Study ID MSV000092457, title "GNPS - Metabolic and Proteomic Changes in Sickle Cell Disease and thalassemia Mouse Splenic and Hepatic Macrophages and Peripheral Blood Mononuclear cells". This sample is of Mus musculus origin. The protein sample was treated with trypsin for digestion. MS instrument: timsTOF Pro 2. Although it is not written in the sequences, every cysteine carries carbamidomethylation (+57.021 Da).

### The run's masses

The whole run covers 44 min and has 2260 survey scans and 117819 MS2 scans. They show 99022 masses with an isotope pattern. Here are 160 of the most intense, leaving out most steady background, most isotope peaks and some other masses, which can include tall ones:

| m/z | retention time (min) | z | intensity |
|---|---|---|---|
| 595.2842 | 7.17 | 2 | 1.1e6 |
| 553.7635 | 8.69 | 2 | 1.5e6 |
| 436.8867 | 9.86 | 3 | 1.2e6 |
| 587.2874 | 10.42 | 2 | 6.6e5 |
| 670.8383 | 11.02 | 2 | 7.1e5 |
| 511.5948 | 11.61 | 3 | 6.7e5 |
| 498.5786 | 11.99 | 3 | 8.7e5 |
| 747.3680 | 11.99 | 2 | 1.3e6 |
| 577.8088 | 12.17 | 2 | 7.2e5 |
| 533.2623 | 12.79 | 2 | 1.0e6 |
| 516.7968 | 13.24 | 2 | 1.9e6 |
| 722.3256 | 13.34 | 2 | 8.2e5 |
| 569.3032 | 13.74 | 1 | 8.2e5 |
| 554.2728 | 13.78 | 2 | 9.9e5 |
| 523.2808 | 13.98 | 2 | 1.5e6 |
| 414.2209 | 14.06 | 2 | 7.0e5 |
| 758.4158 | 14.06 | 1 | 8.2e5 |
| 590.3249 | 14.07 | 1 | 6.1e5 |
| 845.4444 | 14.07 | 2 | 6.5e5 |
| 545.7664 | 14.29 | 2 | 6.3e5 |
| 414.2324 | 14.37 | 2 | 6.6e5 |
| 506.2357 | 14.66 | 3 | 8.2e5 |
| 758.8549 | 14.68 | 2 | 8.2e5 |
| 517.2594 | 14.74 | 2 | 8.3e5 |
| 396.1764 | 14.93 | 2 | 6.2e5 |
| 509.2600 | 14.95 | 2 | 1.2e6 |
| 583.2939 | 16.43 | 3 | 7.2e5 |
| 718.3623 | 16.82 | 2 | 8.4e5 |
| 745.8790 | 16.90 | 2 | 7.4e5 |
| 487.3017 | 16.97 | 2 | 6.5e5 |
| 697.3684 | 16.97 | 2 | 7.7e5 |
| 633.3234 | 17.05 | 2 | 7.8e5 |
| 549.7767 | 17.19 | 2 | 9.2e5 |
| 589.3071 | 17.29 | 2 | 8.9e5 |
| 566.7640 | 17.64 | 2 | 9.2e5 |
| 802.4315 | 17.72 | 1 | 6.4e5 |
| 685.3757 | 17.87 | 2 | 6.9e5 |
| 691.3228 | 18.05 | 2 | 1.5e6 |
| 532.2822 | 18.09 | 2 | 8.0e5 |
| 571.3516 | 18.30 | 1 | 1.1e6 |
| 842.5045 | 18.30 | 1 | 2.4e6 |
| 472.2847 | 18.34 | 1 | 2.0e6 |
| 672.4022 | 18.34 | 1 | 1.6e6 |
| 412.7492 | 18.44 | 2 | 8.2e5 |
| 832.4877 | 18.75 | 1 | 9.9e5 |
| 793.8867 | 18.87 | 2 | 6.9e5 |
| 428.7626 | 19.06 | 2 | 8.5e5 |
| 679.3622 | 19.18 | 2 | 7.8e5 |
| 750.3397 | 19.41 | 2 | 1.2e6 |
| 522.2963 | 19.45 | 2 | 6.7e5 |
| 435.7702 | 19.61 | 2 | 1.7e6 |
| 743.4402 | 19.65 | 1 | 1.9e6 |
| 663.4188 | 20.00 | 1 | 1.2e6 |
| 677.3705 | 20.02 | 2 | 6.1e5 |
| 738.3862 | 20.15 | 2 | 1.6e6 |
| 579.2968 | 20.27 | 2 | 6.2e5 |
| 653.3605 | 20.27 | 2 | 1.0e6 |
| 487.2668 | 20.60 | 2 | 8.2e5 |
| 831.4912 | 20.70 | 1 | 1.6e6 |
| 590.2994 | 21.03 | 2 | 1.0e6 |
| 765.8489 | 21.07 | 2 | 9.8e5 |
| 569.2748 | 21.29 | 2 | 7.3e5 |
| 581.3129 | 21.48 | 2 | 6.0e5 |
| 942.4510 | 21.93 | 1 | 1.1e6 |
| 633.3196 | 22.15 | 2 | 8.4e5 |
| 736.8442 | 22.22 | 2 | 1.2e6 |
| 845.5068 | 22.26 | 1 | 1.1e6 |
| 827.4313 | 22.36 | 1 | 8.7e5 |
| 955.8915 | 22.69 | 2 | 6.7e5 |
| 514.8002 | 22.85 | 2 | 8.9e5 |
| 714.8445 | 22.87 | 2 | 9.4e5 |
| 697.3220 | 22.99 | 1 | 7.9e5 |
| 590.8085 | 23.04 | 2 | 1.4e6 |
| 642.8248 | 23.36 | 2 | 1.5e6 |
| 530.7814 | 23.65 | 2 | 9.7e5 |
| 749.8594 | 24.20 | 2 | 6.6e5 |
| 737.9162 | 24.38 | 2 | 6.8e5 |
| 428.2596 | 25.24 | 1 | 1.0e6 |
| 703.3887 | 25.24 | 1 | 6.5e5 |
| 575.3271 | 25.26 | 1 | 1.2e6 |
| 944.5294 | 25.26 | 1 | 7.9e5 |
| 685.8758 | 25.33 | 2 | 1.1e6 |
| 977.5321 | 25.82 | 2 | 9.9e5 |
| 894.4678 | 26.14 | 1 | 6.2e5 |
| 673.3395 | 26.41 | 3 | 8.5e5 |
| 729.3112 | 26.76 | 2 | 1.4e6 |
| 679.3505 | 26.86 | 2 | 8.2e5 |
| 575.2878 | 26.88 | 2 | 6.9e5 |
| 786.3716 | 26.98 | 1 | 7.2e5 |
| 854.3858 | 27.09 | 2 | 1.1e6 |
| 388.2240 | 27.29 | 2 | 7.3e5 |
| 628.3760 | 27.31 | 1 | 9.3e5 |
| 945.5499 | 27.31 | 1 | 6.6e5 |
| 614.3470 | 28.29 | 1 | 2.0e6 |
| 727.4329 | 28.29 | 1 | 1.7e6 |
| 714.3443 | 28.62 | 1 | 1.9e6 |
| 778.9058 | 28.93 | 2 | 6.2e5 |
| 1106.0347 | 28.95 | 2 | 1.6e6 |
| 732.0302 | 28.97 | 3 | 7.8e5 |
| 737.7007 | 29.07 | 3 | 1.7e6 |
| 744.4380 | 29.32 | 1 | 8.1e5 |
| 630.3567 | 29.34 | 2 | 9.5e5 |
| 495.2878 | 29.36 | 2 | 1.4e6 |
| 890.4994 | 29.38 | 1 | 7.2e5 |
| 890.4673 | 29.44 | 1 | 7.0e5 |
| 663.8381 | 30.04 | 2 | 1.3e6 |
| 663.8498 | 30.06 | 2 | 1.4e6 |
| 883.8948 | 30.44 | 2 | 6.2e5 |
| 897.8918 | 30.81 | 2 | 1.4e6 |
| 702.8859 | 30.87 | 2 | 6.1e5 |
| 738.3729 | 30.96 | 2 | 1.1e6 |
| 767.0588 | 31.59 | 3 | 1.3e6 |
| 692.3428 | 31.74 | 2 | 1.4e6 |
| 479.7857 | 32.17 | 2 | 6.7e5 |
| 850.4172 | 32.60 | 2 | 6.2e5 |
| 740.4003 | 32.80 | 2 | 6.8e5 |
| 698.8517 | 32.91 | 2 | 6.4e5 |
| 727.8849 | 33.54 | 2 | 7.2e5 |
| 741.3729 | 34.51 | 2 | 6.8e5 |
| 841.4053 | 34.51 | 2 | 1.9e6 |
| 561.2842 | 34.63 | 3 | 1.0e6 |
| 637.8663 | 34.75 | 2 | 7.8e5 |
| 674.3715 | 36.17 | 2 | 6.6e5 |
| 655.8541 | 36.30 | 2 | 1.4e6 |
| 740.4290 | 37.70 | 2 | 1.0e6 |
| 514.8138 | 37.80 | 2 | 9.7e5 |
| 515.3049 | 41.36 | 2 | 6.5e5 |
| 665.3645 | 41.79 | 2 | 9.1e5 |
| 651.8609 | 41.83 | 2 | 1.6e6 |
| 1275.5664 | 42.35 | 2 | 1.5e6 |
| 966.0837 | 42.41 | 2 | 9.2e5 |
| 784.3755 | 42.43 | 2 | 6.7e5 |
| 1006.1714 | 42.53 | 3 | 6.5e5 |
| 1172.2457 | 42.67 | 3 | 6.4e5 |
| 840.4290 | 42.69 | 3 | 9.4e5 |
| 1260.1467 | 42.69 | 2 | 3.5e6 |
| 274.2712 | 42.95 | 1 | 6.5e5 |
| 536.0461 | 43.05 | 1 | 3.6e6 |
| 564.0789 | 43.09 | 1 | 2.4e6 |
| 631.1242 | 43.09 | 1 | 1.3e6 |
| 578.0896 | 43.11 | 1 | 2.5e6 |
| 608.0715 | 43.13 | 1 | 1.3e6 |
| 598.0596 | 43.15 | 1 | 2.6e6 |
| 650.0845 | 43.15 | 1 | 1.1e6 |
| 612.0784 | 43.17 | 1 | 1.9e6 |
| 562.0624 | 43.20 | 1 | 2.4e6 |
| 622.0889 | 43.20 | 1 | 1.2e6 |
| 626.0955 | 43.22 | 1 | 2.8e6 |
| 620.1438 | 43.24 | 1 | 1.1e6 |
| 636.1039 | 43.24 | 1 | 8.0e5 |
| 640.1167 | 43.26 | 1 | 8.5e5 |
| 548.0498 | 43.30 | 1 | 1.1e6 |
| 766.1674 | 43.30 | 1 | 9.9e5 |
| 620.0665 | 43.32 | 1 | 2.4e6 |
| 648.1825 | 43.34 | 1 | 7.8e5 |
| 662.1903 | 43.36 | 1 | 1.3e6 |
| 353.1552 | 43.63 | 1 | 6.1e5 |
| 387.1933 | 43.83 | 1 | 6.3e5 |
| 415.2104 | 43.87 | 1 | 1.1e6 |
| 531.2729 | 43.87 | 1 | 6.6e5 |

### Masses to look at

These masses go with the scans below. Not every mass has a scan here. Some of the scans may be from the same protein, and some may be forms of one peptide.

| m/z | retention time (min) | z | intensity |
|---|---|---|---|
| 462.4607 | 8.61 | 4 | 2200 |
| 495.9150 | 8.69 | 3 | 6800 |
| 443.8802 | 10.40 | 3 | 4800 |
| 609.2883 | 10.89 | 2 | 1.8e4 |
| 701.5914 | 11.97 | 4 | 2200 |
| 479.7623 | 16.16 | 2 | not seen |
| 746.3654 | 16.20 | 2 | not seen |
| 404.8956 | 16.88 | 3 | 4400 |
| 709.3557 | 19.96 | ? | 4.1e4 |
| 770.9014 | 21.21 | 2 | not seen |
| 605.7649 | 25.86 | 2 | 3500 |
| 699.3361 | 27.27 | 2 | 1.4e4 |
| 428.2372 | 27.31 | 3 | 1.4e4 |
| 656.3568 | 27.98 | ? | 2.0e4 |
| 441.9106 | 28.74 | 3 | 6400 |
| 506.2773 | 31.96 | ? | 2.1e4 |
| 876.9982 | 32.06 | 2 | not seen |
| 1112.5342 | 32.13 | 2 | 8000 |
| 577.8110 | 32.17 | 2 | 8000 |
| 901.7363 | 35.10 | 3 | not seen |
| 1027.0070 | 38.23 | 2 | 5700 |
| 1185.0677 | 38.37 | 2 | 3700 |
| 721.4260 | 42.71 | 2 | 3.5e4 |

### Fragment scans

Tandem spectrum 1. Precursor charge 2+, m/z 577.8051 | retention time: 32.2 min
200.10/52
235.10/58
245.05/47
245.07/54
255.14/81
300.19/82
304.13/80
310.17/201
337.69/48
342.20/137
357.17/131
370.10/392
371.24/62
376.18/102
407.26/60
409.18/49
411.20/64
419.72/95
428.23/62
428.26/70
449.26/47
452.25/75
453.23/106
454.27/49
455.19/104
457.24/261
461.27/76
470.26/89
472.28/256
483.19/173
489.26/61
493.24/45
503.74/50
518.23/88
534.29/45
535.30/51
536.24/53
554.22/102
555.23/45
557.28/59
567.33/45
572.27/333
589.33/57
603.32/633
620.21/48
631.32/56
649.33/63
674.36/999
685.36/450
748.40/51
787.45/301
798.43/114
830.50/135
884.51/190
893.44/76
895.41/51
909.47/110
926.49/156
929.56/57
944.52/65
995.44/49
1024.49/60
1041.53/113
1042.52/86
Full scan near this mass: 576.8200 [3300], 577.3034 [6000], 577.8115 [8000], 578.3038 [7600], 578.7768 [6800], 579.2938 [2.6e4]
Peak annotations:
y(2) 310.17
y(3) 457.24
y(4) 572.27
y(5) 685.36
y(6) 798.43
y(7) 926.49
b(3) 357.17
b(4) 470.26
y(7)-NH3 909.47
y(8)-NH3 1024.49
b(4)-H2O 452.25
b(4)-NH3 453.23
int LID 342.20
int IDF 376.18
int LIDF 489.26
ID: LDQLIDFYK - 99%
From: Phosphatidylinositol 3,4,5-trisphosphate 5-phosphatase 1 (Inpp5d, Q9ES52)

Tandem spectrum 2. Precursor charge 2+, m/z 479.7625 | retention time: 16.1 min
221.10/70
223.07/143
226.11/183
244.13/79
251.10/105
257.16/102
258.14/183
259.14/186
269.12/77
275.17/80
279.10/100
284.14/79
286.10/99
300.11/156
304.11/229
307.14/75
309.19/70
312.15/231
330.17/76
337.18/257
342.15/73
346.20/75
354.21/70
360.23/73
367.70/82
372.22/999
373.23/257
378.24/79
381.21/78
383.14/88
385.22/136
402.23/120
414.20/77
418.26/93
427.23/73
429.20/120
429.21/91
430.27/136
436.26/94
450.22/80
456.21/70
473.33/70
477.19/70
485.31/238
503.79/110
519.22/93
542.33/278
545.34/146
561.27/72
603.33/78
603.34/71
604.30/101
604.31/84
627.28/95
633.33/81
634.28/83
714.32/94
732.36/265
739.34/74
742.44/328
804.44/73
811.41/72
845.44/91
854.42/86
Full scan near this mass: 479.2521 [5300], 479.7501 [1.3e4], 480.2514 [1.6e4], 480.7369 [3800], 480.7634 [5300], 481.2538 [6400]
Peak annotations:
y(2) 275.17
y(3) 372.22
y(4) 485.31
y(5) 542.33
y(7) 742.44
y(8)²⁺ 436.26
b(3) 304.11
b(5)-H2O 456.21
ID: SESLGIPQK - 99%
From: Phosphatidylinositol 3,4,5-trisphosphate 5-phosphatase 1 (Inpp5d, Q9ES52)

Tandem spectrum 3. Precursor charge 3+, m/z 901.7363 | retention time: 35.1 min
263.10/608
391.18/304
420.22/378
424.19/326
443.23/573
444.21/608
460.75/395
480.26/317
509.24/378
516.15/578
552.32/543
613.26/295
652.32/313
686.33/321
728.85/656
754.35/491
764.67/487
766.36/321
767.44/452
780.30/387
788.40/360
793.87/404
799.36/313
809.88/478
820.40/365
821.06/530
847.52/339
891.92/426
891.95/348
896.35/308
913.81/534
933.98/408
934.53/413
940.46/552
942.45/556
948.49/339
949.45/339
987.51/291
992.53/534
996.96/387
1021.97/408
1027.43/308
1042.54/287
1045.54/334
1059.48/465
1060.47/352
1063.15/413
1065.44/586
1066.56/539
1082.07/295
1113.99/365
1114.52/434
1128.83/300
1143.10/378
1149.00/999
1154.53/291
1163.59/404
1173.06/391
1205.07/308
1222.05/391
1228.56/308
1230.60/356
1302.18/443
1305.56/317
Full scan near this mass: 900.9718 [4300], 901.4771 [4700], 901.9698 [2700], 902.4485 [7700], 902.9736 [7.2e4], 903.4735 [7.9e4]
Peak annotations: no assignments
ID: not identified

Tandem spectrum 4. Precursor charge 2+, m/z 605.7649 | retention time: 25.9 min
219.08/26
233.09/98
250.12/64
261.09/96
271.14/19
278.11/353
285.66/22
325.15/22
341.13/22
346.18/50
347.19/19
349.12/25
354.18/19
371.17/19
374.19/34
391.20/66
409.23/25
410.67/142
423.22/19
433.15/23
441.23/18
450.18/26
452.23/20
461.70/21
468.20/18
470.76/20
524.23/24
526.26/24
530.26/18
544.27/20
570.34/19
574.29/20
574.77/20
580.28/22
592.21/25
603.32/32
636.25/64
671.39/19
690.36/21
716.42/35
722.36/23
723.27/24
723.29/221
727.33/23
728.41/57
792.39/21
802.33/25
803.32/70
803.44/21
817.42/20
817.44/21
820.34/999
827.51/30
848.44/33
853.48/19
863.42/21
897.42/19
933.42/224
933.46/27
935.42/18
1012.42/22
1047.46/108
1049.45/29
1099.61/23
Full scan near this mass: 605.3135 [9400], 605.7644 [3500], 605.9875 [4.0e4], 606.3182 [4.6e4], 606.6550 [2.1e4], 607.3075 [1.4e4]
Peak annotations:
y(3) 450.18
y(4) 636.25
y(5) 723.29
y(6) 820.34
y(6)²⁺ 410.67
y(7) 933.42
y(8) 1047.46
y(8)²⁺ 524.23
b(2) 278.11
b(3) 391.20
y(3)-NH3 433.15
y(6)-H2O 802.33
y(6)-NH3 803.32
b(2)-NH3 261.09
a(2) 250.12
ID: YNLPSWCDR - 99%
From: Phosphatidylinositol 3,4,5-trisphosphate 5-phosphatase 1 (Inpp5d, Q9ES52)

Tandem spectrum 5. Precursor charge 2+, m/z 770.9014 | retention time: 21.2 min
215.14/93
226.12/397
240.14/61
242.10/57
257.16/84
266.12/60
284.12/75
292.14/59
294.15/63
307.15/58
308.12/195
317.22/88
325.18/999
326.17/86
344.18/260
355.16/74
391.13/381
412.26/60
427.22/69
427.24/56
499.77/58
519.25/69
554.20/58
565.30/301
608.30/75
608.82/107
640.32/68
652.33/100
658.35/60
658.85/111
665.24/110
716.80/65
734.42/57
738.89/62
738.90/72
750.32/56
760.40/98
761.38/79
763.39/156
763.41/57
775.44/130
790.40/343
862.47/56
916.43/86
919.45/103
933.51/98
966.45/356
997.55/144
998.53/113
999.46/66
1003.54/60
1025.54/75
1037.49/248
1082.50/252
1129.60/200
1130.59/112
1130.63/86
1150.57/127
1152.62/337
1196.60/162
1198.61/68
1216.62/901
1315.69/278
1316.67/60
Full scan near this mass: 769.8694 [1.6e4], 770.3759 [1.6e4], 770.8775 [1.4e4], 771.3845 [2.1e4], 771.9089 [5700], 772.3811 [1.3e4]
Peak annotations:
y(3) 317.22
y(5) 565.30
y(7) 775.44
y(8) 862.47
y(9) 933.51
y(12) 1216.62
y(12)²⁺ 608.82
y(13) 1315.69
y(13)²⁺ 658.35
b(2) 226.12
b(3) 325.18
b(6) 608.30
y(12)-CH4SO 1152.62
y(12)-H2O 1198.61
precursor-CH4SO²⁺ 738.90
int PGE-H2O 266.12
int PGE 284.12
int PGEA 355.16
ID: PQVPGEASPITM[+15.9949]VAK - 99%
From: Phosphatidylinositol 3,4,5-trisphosphate 5-phosphatase 1 (Inpp5d, Q9ES52)

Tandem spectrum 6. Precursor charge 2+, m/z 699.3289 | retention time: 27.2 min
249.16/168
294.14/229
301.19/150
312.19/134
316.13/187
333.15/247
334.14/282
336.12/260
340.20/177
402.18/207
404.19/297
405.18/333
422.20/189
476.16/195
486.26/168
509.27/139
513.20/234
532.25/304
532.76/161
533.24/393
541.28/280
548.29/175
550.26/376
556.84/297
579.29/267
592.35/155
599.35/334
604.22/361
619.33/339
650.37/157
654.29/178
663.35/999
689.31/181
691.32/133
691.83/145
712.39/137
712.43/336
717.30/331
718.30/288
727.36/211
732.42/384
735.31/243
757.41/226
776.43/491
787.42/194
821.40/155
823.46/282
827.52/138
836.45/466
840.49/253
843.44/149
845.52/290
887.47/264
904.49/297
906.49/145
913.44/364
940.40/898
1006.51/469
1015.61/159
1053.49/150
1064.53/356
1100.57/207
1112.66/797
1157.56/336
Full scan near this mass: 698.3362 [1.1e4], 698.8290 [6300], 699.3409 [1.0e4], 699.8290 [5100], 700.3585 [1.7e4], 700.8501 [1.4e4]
Peak annotations:
y(2) 294.14
y(3) 422.20
y(4) 550.26
y(5) 663.35
y(6) 776.43
y(7) 904.49
y(8) 1064.53
y(8)²⁺ 532.76
b(3) 334.14
b(6) 735.31
y(3)-H2O 404.19
y(3)-NH3 405.18
y(4)-CH4SO 486.26
y(4)-H2O 532.25
y(4)-NH3 533.24
y(5)-CH4SO 599.35
y(6)-CH4SO 712.43
y(7)-CH4SO 840.49
y(7)-NH3 887.47
b(3)-H2O 316.13
b(4)-H2O 476.16
b(5)-H2O 604.22
b(6)-H2O 717.30
int CQL 402.18
ID: EGFCQLLQQM[+15.9949]K - 99%
From: Phosphatidylinositol 3,4,5-trisphosphate 5-phosphatase 1 (Inpp5d, Q9ES52)

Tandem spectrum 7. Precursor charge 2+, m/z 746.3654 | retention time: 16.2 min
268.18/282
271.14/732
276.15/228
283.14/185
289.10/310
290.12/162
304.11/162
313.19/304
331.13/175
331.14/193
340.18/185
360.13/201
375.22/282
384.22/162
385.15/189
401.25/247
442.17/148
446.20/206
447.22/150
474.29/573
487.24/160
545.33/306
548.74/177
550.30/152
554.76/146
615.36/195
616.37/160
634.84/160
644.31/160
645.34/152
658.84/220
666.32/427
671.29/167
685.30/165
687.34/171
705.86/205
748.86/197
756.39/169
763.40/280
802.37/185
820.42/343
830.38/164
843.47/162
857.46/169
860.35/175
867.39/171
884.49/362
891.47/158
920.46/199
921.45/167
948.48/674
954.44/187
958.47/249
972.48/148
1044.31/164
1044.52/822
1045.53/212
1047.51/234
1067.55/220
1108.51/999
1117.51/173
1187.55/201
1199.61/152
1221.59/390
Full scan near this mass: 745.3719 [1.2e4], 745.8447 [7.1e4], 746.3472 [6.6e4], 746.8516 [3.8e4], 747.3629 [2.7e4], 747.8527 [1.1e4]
Peak annotations:
y(2) 276.15
y(3) 375.22
y(4) 474.29
y(5) 545.33
y(6) 616.37
y(7) 763.40
y(8) 820.42
y(9) 891.47
y(10) 948.48
y(11) 1108.51
y(11)²⁺ 554.76
y(12) 1221.59
b(3) 271.14
b(4) 384.22
b(12) 1117.51
y(11)-CH4SO 1044.52
y(13)-H2O²⁺ 666.32
b(11)-CH4SO 954.44
int CGA 289.10
int M[+15.9949]AA 290.12
int AQL 313.19
ID: AAQLCGAGM[+15.9949]AAVVEK - 99%
From: Hexokinase-1 (Hk1, P17710)

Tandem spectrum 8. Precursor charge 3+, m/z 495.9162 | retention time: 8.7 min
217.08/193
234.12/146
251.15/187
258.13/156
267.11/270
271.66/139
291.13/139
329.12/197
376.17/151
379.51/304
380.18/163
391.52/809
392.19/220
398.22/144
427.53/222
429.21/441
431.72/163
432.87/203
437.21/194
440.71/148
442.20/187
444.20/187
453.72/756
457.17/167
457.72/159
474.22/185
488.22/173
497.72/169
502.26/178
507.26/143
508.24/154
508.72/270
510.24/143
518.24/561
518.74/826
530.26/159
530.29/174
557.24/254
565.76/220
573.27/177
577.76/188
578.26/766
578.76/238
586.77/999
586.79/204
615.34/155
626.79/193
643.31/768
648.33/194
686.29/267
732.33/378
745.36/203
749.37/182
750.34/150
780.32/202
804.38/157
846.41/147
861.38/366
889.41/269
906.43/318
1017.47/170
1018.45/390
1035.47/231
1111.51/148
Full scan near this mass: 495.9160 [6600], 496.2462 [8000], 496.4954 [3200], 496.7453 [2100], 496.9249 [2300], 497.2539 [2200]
Peak annotations:
y(8) 906.43
y(8)²⁺ 453.72
y(9) 1035.47
y(9)²⁺ 518.24
y(10)²⁺ 586.77
y(10)³⁺ 391.52
y(11)²⁺ 643.31
y(11)³⁺ 429.21
b(11)²⁺ 578.26
y(6)-NH3 745.36
y(8)-NH3 889.41
y(9)-H2O 1017.47
y(9)-NH3 1018.45
y(10)-H2O²⁺ 577.76
int LHEG 437.21
ID: SLLHEGSESTNRR - 90%
From: Phosphatidylinositol 3,4,5-trisphosphate 5-phosphatase 1 (Inpp5d, Q9ES52)

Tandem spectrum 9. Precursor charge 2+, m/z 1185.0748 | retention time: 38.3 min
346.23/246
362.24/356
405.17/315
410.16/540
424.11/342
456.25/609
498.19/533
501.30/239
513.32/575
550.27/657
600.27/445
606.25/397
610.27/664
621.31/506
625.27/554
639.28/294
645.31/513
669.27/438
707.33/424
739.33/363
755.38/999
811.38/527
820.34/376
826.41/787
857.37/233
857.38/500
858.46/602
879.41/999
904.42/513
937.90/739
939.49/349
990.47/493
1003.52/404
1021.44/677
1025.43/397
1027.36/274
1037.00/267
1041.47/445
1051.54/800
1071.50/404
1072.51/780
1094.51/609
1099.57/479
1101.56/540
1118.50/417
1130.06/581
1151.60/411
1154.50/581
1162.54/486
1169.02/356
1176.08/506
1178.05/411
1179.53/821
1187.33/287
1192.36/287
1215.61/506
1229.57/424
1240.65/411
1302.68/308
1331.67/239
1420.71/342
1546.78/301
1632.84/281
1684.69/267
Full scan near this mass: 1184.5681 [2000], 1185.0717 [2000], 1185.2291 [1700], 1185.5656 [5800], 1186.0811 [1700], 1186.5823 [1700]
Peak annotations:
y(6) 755.38
y(7) 826.41
y(8) 939.49
y(10) 1215.61
y(20)²⁺ 1099.57
b(11) 1041.47
b(5)-NH3 410.16
precursor-H2O²⁺ 1176.08
ID: NGPGTVDSQGQIEFLACYATLK - 90%
From: Phosphatidylinositol 3,4,5-trisphosphate 5-phosphatase 1 (Inpp5d, Q9ES52)

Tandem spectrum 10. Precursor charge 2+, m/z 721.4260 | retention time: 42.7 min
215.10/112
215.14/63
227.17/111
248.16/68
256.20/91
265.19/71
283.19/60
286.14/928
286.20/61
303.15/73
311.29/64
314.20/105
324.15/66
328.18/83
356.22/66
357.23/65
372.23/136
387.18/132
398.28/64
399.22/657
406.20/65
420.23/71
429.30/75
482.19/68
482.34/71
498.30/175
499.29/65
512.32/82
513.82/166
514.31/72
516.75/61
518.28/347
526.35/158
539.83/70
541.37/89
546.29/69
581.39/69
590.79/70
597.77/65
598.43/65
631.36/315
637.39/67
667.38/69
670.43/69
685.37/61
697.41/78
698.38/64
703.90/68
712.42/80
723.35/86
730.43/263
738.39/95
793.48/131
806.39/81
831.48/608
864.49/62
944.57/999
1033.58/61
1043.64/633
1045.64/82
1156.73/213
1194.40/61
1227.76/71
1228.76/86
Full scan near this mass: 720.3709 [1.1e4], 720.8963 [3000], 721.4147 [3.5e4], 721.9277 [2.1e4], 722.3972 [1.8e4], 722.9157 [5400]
Peak annotations:
y(4) 518.28
y(5) 631.36
y(6) 730.43
y(7) 831.48
y(8) 944.57
y(9) 1043.64
y(10) 1156.73
y(11) 1227.76
b(2) 215.10
b(3) 286.14
b(4) 399.22
b(5) 498.30
b(7) 712.42
y(3)-H2O 387.18
y(9)-NH3²⁺ 513.82
b(8)-H2O 793.48
int LT 215.14
int LL 227.17
int VLT 314.20
int LLE 356.22
y(11) iso1 1228.76
ID: DVALVLTVLLEEK - 99%
From: Torsin-1A-interacting protein 1 (Tor1aip1, Q921T2)

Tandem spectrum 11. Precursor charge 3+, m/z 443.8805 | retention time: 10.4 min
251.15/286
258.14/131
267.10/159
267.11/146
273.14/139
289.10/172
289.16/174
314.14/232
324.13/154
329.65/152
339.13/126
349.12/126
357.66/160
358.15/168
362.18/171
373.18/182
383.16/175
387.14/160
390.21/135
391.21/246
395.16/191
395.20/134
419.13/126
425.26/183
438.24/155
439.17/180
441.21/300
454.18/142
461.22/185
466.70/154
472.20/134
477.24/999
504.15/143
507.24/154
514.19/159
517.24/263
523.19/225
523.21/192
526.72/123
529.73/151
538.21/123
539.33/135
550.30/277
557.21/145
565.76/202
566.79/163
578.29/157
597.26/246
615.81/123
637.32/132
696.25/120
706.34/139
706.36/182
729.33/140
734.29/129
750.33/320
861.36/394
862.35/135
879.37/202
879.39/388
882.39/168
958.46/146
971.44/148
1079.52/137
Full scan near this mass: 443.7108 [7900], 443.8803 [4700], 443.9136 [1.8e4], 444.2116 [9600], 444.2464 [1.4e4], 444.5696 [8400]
Peak annotations:
y(2) 289.16
y(3) 390.21
y(4) 477.24
y(7) 750.33
y(8) 879.37
b(6) 637.32
y(3)-NH3 373.18
y(8)-H2O 861.36
y(8)-NH3 862.35
b(7)-H2O 706.36
int HEG 324.13
ID: SLLHEGSESTNR - 99%
From: Phosphatidylinositol 3,4,5-trisphosphate 5-phosphatase 1 (Inpp5d, Q9ES52)

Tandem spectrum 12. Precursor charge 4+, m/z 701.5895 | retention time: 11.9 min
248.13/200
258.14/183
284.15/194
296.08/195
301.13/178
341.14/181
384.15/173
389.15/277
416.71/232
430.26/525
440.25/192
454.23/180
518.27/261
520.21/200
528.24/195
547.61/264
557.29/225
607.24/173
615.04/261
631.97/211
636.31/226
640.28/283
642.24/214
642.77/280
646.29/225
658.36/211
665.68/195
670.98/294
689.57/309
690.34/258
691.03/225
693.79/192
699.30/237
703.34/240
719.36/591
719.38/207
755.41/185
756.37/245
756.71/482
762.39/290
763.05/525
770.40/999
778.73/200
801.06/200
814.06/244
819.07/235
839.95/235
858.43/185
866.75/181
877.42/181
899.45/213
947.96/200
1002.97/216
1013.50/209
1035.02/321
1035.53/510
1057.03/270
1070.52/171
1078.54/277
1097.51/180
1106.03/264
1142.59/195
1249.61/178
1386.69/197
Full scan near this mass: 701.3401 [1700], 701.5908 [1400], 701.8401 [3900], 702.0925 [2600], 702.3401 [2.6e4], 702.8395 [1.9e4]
Peak annotations:
y(4) 430.26
y(7) 770.40
y(8)²⁺ 454.23
y(19)²⁺ 1035.02
y(19)³⁺ 690.34
y(20)²⁺ 1078.54
y(20)³⁺ 719.36
y(21)²⁺ 1142.59
y(23)³⁺ 819.07
b(5) 520.21
y(14)-NH3²⁺ 762.39
y(15)-H2O²⁺ 839.95
b(4)-NH3 389.15
y(19)²⁺ iso1 1035.53
ID: SNFGNQSPSTSRPQSAIHHPNEPSVK - 90%
From: Torsin-1A-interacting protein 1 (Tor1aip1, Q921T2)

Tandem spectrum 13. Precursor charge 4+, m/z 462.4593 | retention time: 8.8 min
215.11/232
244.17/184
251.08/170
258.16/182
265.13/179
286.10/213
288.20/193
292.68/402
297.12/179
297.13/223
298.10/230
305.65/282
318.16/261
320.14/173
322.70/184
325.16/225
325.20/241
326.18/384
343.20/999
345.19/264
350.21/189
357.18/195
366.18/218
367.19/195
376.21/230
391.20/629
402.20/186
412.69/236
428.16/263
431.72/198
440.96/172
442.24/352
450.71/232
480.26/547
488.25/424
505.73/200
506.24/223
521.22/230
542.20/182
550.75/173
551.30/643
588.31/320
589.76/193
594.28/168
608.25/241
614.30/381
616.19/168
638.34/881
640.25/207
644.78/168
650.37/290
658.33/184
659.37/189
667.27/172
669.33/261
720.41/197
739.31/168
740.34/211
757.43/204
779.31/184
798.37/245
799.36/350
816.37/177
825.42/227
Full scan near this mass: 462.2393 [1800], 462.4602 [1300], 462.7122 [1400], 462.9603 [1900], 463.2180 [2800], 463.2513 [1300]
Peak annotations:
y(3) 343.20
y(4) 480.26
y(5) 551.30
y(6) 638.34
y(7) 798.37
b(3) 391.20
b(4) 488.25
y(3)-H2O 325.20
y(3)-NH3 326.18
y(9)-NH3²⁺ 505.73
b(2)-H2O 258.16
b(11)-NH3²⁺ 640.25
y(9)-NH3²⁺ iso1 506.24
ID: KFDPM[+15.9949]GQQTCSAHPAR - 90%
From: H/ACA ribonucleoprotein complex subunit 3 (Nop10, Q9CQS2)

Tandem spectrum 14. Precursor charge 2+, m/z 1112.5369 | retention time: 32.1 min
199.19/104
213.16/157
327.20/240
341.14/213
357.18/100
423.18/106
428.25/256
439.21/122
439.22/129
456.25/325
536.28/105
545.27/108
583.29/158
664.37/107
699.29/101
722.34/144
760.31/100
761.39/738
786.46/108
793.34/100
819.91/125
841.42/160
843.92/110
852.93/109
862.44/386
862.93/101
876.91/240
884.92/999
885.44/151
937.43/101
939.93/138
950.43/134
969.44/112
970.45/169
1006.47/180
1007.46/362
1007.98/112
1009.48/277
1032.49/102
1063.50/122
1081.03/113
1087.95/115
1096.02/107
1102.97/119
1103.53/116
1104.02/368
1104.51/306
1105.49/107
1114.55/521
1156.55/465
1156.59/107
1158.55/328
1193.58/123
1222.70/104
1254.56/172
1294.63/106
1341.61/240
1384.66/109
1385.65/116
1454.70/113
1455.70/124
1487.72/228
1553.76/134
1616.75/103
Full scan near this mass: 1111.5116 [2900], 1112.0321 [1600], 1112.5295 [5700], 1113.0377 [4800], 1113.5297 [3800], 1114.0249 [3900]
Peak annotations:
y(4) 536.28
y(6) 761.39
y(7) 862.44
y(8) 1009.48
y(9) 1156.55
y(11) 1384.66
y(15)²⁺ 884.92
y(17)²⁺ 1006.47
b(2) 213.16
b(3) 327.20
b(4) 456.25
b(9) 969.44
b(4)-NH3 439.22
b(7)-NH3 722.34
a(4) 428.25
precursor-H2O²⁺ 1103.53
precursor-NH3²⁺ 1104.02
int NEP 341.14
int INE 357.18
ID: VINEPGETEVFM[+15.9949]TPQDFVR - 99%
From: Calcium uptake protein 1, mitochondrial (Micu1, Q8VCX5)

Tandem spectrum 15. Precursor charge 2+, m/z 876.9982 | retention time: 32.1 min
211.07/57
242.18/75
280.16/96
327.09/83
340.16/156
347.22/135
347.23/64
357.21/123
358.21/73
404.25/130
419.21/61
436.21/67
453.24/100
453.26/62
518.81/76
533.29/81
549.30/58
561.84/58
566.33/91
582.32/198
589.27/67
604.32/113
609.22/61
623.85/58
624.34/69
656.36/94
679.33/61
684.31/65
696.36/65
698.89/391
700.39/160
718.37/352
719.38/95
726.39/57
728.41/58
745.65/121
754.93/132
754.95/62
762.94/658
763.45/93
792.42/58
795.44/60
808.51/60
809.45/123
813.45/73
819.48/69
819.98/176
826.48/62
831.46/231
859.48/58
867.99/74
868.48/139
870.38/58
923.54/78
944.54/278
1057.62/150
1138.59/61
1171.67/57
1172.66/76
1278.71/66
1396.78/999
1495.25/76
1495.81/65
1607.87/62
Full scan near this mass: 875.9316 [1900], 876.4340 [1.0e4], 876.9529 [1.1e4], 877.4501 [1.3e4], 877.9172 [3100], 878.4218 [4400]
Peak annotations:
y(3) 347.23
y(4) 404.25
y(5) 533.29
y(6) 604.32
y(7) 718.37
y(8) 831.46
y(9) 944.54
y(10) 1057.62
y(11) 1171.67
y(13) 1396.78
y(13)²⁺ 698.89
y(14)²⁺ 762.94
y(15)²⁺ 819.48
b(3) 357.21
b(5) 582.32
b(6) 696.36
b(7) 809.45
y(8)-H2O 813.45
b(6)-NH3 679.33
b(7)-NH3 792.42
b(8)-NH3²⁺ 453.26
b(10)-H2O²⁺ 566.33
b(15)-NH3²⁺ 795.44
precursor-H2O²⁺ 867.99
precursor-NH3²⁺ 868.48
int PQN 340.16
int PQNL 453.24
ID: DLKPQNLLINAEGSIK - 99%
From: Cyclin-dependent kinase 2 (Cdk2, P97377)

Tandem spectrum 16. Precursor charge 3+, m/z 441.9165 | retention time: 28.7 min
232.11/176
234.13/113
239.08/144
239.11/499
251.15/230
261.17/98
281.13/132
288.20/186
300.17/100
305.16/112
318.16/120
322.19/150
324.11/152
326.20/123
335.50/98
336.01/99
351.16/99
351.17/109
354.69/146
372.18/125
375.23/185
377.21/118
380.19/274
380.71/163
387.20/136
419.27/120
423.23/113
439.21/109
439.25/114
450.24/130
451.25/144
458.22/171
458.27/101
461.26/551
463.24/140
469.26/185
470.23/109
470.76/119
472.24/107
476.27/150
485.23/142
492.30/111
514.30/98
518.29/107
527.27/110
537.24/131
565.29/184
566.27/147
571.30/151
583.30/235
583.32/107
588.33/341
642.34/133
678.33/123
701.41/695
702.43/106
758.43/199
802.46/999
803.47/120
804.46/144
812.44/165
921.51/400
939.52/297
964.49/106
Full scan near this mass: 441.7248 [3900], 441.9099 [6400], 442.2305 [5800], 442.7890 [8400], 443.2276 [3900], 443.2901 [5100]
Peak annotations:
y(2) 288.20
y(4) 588.33
y(5) 701.41
y(6) 802.46
y(7) 939.52
y(4)-NH3 571.30
y(7)-H2O 921.51
y(7)-H2O²⁺ 461.26
y(8)-NH3²⁺ 518.29
ID: TVAIHTLWNIR - 65%
From: Phosphatidylinositol 3,4,5-trisphosphate 5-phosphatase 1 (Inpp5d, Q9ES52), if the peptide is right

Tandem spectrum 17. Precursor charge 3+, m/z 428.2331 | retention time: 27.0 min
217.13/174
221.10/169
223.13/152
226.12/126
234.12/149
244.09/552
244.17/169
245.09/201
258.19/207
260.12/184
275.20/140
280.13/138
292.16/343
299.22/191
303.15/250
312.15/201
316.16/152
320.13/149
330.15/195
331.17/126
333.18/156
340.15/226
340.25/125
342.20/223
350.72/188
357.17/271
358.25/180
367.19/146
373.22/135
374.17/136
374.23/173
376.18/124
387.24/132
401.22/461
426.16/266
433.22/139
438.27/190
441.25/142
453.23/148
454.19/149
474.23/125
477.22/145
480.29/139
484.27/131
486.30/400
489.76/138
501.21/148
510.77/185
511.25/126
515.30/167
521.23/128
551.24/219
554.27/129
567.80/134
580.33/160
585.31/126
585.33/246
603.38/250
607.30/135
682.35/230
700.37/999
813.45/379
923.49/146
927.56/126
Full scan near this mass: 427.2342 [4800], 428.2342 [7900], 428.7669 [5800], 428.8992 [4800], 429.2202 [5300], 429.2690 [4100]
Relative to scan 1, this peptide measures about 128.08 Da heavier. The peaks in common include scan 1's b(3). Moved by the same mass: that scan's y(3) to 585.33 (y(4) here), y(4) to 700.37 (y(5) here), y(5) to 813.45 (y(6) here).
Peak annotations:
y(2) 275.20
y(3) 438.27
y(4) 585.33
y(5) 700.37
y(6) 813.45
y(9)²⁺ 585.31
b(3) 357.17
y(2)-NH3 258.19
y(5)-H2O 682.35
b(3)-NH3 340.15
b(4)-NH3 453.23
int LID 342.20
ID: LDQLIDFYKK - 90%
From: Phosphatidylinositol 3,4,5-trisphosphate 5-phosphatase 1 (Inpp5d, Q9ES52)

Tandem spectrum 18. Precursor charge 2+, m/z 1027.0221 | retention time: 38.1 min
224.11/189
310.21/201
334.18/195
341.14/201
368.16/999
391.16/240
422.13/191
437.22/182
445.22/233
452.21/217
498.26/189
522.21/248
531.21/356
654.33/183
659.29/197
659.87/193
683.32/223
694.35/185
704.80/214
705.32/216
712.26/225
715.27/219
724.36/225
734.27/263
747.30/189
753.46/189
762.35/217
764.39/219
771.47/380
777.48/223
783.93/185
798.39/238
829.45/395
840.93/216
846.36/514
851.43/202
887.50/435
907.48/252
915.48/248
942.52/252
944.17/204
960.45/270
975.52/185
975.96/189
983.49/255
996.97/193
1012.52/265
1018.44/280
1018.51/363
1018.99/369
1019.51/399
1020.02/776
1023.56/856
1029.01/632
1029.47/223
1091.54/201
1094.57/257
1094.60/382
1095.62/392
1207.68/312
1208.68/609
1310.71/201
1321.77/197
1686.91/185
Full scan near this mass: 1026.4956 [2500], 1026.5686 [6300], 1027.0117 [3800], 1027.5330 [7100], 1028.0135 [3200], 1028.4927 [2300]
Peak annotations:
y(6) 771.47
y(8) 1023.56
y(9) 1094.60
y(10) 1207.68
y(15)²⁺ 907.48
b(3) 368.16
b(7) 846.36
y(6)-H2O 753.46
b(6)-H2O 715.27
precursor-NH3²⁺ 1018.51
int LAHD 437.22
ID: [-17.0265]-QQQYSDLLAHDQLLLER - 99%
From: Phosphatidylinositol 3,4,5-trisphosphate 5-phosphatase 1 (Inpp5d, Q9ES52)

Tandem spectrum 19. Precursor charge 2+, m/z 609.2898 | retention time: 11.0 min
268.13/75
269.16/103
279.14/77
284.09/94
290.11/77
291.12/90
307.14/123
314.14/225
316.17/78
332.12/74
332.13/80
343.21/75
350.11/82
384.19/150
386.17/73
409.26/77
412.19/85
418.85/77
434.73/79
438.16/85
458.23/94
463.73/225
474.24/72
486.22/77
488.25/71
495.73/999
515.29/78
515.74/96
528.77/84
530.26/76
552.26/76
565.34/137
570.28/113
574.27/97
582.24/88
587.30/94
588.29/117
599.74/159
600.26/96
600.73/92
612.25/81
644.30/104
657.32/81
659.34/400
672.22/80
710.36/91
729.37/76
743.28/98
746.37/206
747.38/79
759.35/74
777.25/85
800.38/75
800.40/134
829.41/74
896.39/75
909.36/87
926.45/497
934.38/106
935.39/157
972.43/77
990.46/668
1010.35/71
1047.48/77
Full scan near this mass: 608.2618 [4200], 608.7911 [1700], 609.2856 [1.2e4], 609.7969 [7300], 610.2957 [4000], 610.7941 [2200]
Peak annotations:
y(6) 588.29
y(7) 659.34
y(8) 746.37
y(10) 990.46
y(10)²⁺ 495.73
y(6)-H2O 570.28
y(10)-CH4SO 926.45
y(10)-H2O 972.43
int PSE 314.14
int PM[+15.9949]S 332.12
ID: NIPM[+15.9949]SAGPSEAK - 90%
From: Phosphatidylinositol 3,4,5-trisphosphate 5-phosphatase 1 (Inpp5d, Q9ES52)

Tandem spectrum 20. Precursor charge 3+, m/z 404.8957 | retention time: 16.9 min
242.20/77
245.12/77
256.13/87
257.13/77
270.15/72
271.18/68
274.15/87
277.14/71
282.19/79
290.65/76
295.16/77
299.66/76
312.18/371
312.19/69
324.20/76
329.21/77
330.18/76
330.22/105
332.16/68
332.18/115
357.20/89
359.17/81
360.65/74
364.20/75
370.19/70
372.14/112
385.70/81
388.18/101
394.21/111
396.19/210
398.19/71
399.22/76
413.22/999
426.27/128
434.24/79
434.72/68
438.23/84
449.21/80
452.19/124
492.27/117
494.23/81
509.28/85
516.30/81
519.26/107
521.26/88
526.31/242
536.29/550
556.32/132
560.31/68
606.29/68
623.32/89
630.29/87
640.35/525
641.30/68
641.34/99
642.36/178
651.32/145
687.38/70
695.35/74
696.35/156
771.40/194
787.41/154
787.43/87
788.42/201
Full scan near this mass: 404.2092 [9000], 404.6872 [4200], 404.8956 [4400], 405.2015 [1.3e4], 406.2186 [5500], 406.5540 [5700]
Peak annotations:
y(2) 312.18
y(3) 413.22
y(4) 526.31
y(5) 640.35
y(6) 787.43
y(6)²⁺ 394.21
b(3) 329.21
b(4) 426.27
b(6) 687.38
y(3)-NH3 396.19
y(4)-NH3 509.28
y(5)-NH3 623.32
y(6)-NH3²⁺ 385.70
b(3)-NH3 312.19
b(5)-NH3 556.32
precursor-NH3³⁺ 399.22
int SPF 332.16
int PFN 359.17
ID: KLSPFNITHR - 99%
From: Phosphatidylinositol 3,4,5-trisphosphate 5-phosphatase 1 (Inpp5d, Q9ES52)

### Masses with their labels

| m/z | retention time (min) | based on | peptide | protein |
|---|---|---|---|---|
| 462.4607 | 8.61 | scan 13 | KFDPM[+15.9949]GQQTCSAHPAR | Nop10 |
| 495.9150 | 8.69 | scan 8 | SLLHEGSESTNRR | Inpp5d |
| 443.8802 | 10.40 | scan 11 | SLLHEGSESTNR | Inpp5d |
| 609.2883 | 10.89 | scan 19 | NIPM[+15.9949]SAGPSEAK | Inpp5d |
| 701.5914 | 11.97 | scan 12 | SNFGNQSPSTSRPQSAIHHPNEPSVK | Tor1aip1 |
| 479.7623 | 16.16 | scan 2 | SESLGIPQK | Inpp5d |
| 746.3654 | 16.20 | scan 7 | AAQLCGAGM[+15.9949]AAVVEK | Hk1 |
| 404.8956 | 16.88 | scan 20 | KLSPFNITHR | Inpp5d |
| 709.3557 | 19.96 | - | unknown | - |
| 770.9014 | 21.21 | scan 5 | PQVPGEASPITM[+15.9949]VAK | Inpp5d |
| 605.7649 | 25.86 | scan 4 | YNLPSWCDR | Inpp5d |
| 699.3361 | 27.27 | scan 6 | EGFCQLLQQM[+15.9949]K | Inpp5d |
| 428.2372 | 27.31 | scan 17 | LDQLIDFYKK | Inpp5d |
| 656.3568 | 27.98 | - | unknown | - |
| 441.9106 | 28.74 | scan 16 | TVAIHTLWNIR (uncertain) | Inpp5d, if the peptide is right |
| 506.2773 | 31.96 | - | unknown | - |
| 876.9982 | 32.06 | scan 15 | DLKPQNLLINAEGSIK | Cdk2 |
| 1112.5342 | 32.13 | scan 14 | VINEPGETEVFM[+15.9949]TPQDFVR | Micu1 |
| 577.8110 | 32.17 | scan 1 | LDQLIDFYK | Inpp5d |
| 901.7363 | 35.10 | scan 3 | unknown | - |
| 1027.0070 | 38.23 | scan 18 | [-17.0265]-QQQYSDLLAHDQLLLER | Inpp5d |
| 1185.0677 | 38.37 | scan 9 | NGPGTVDSQGQIEFLACYATLK | Inpp5d |
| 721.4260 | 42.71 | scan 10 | DVALVLTVLLEEK | Tor1aip1 |

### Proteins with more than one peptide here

- Scans 1, 2, 4, 5, 6, 8, 9, 11, 17, 18, 19 and 20: 12 peptides of Phosphatidylinositol 3,4,5-trisphosphate 5-phosphatase 1 (Inpp5d, Q9ES52). These scans cover residues 82-91, 133-144, 253-267, 284-296, 308-316, 385-395, 572-581, 611-627, 669-677 and 723-744 of its 1191 residues. Scan 16 may belong here too.
- Scans 10 and 12: 2 peptides of Torsin-1A-interacting protein 1 (Tor1aip1, Q921T2). These scans cover residues 322-347 and 517-529 of its 595 residues.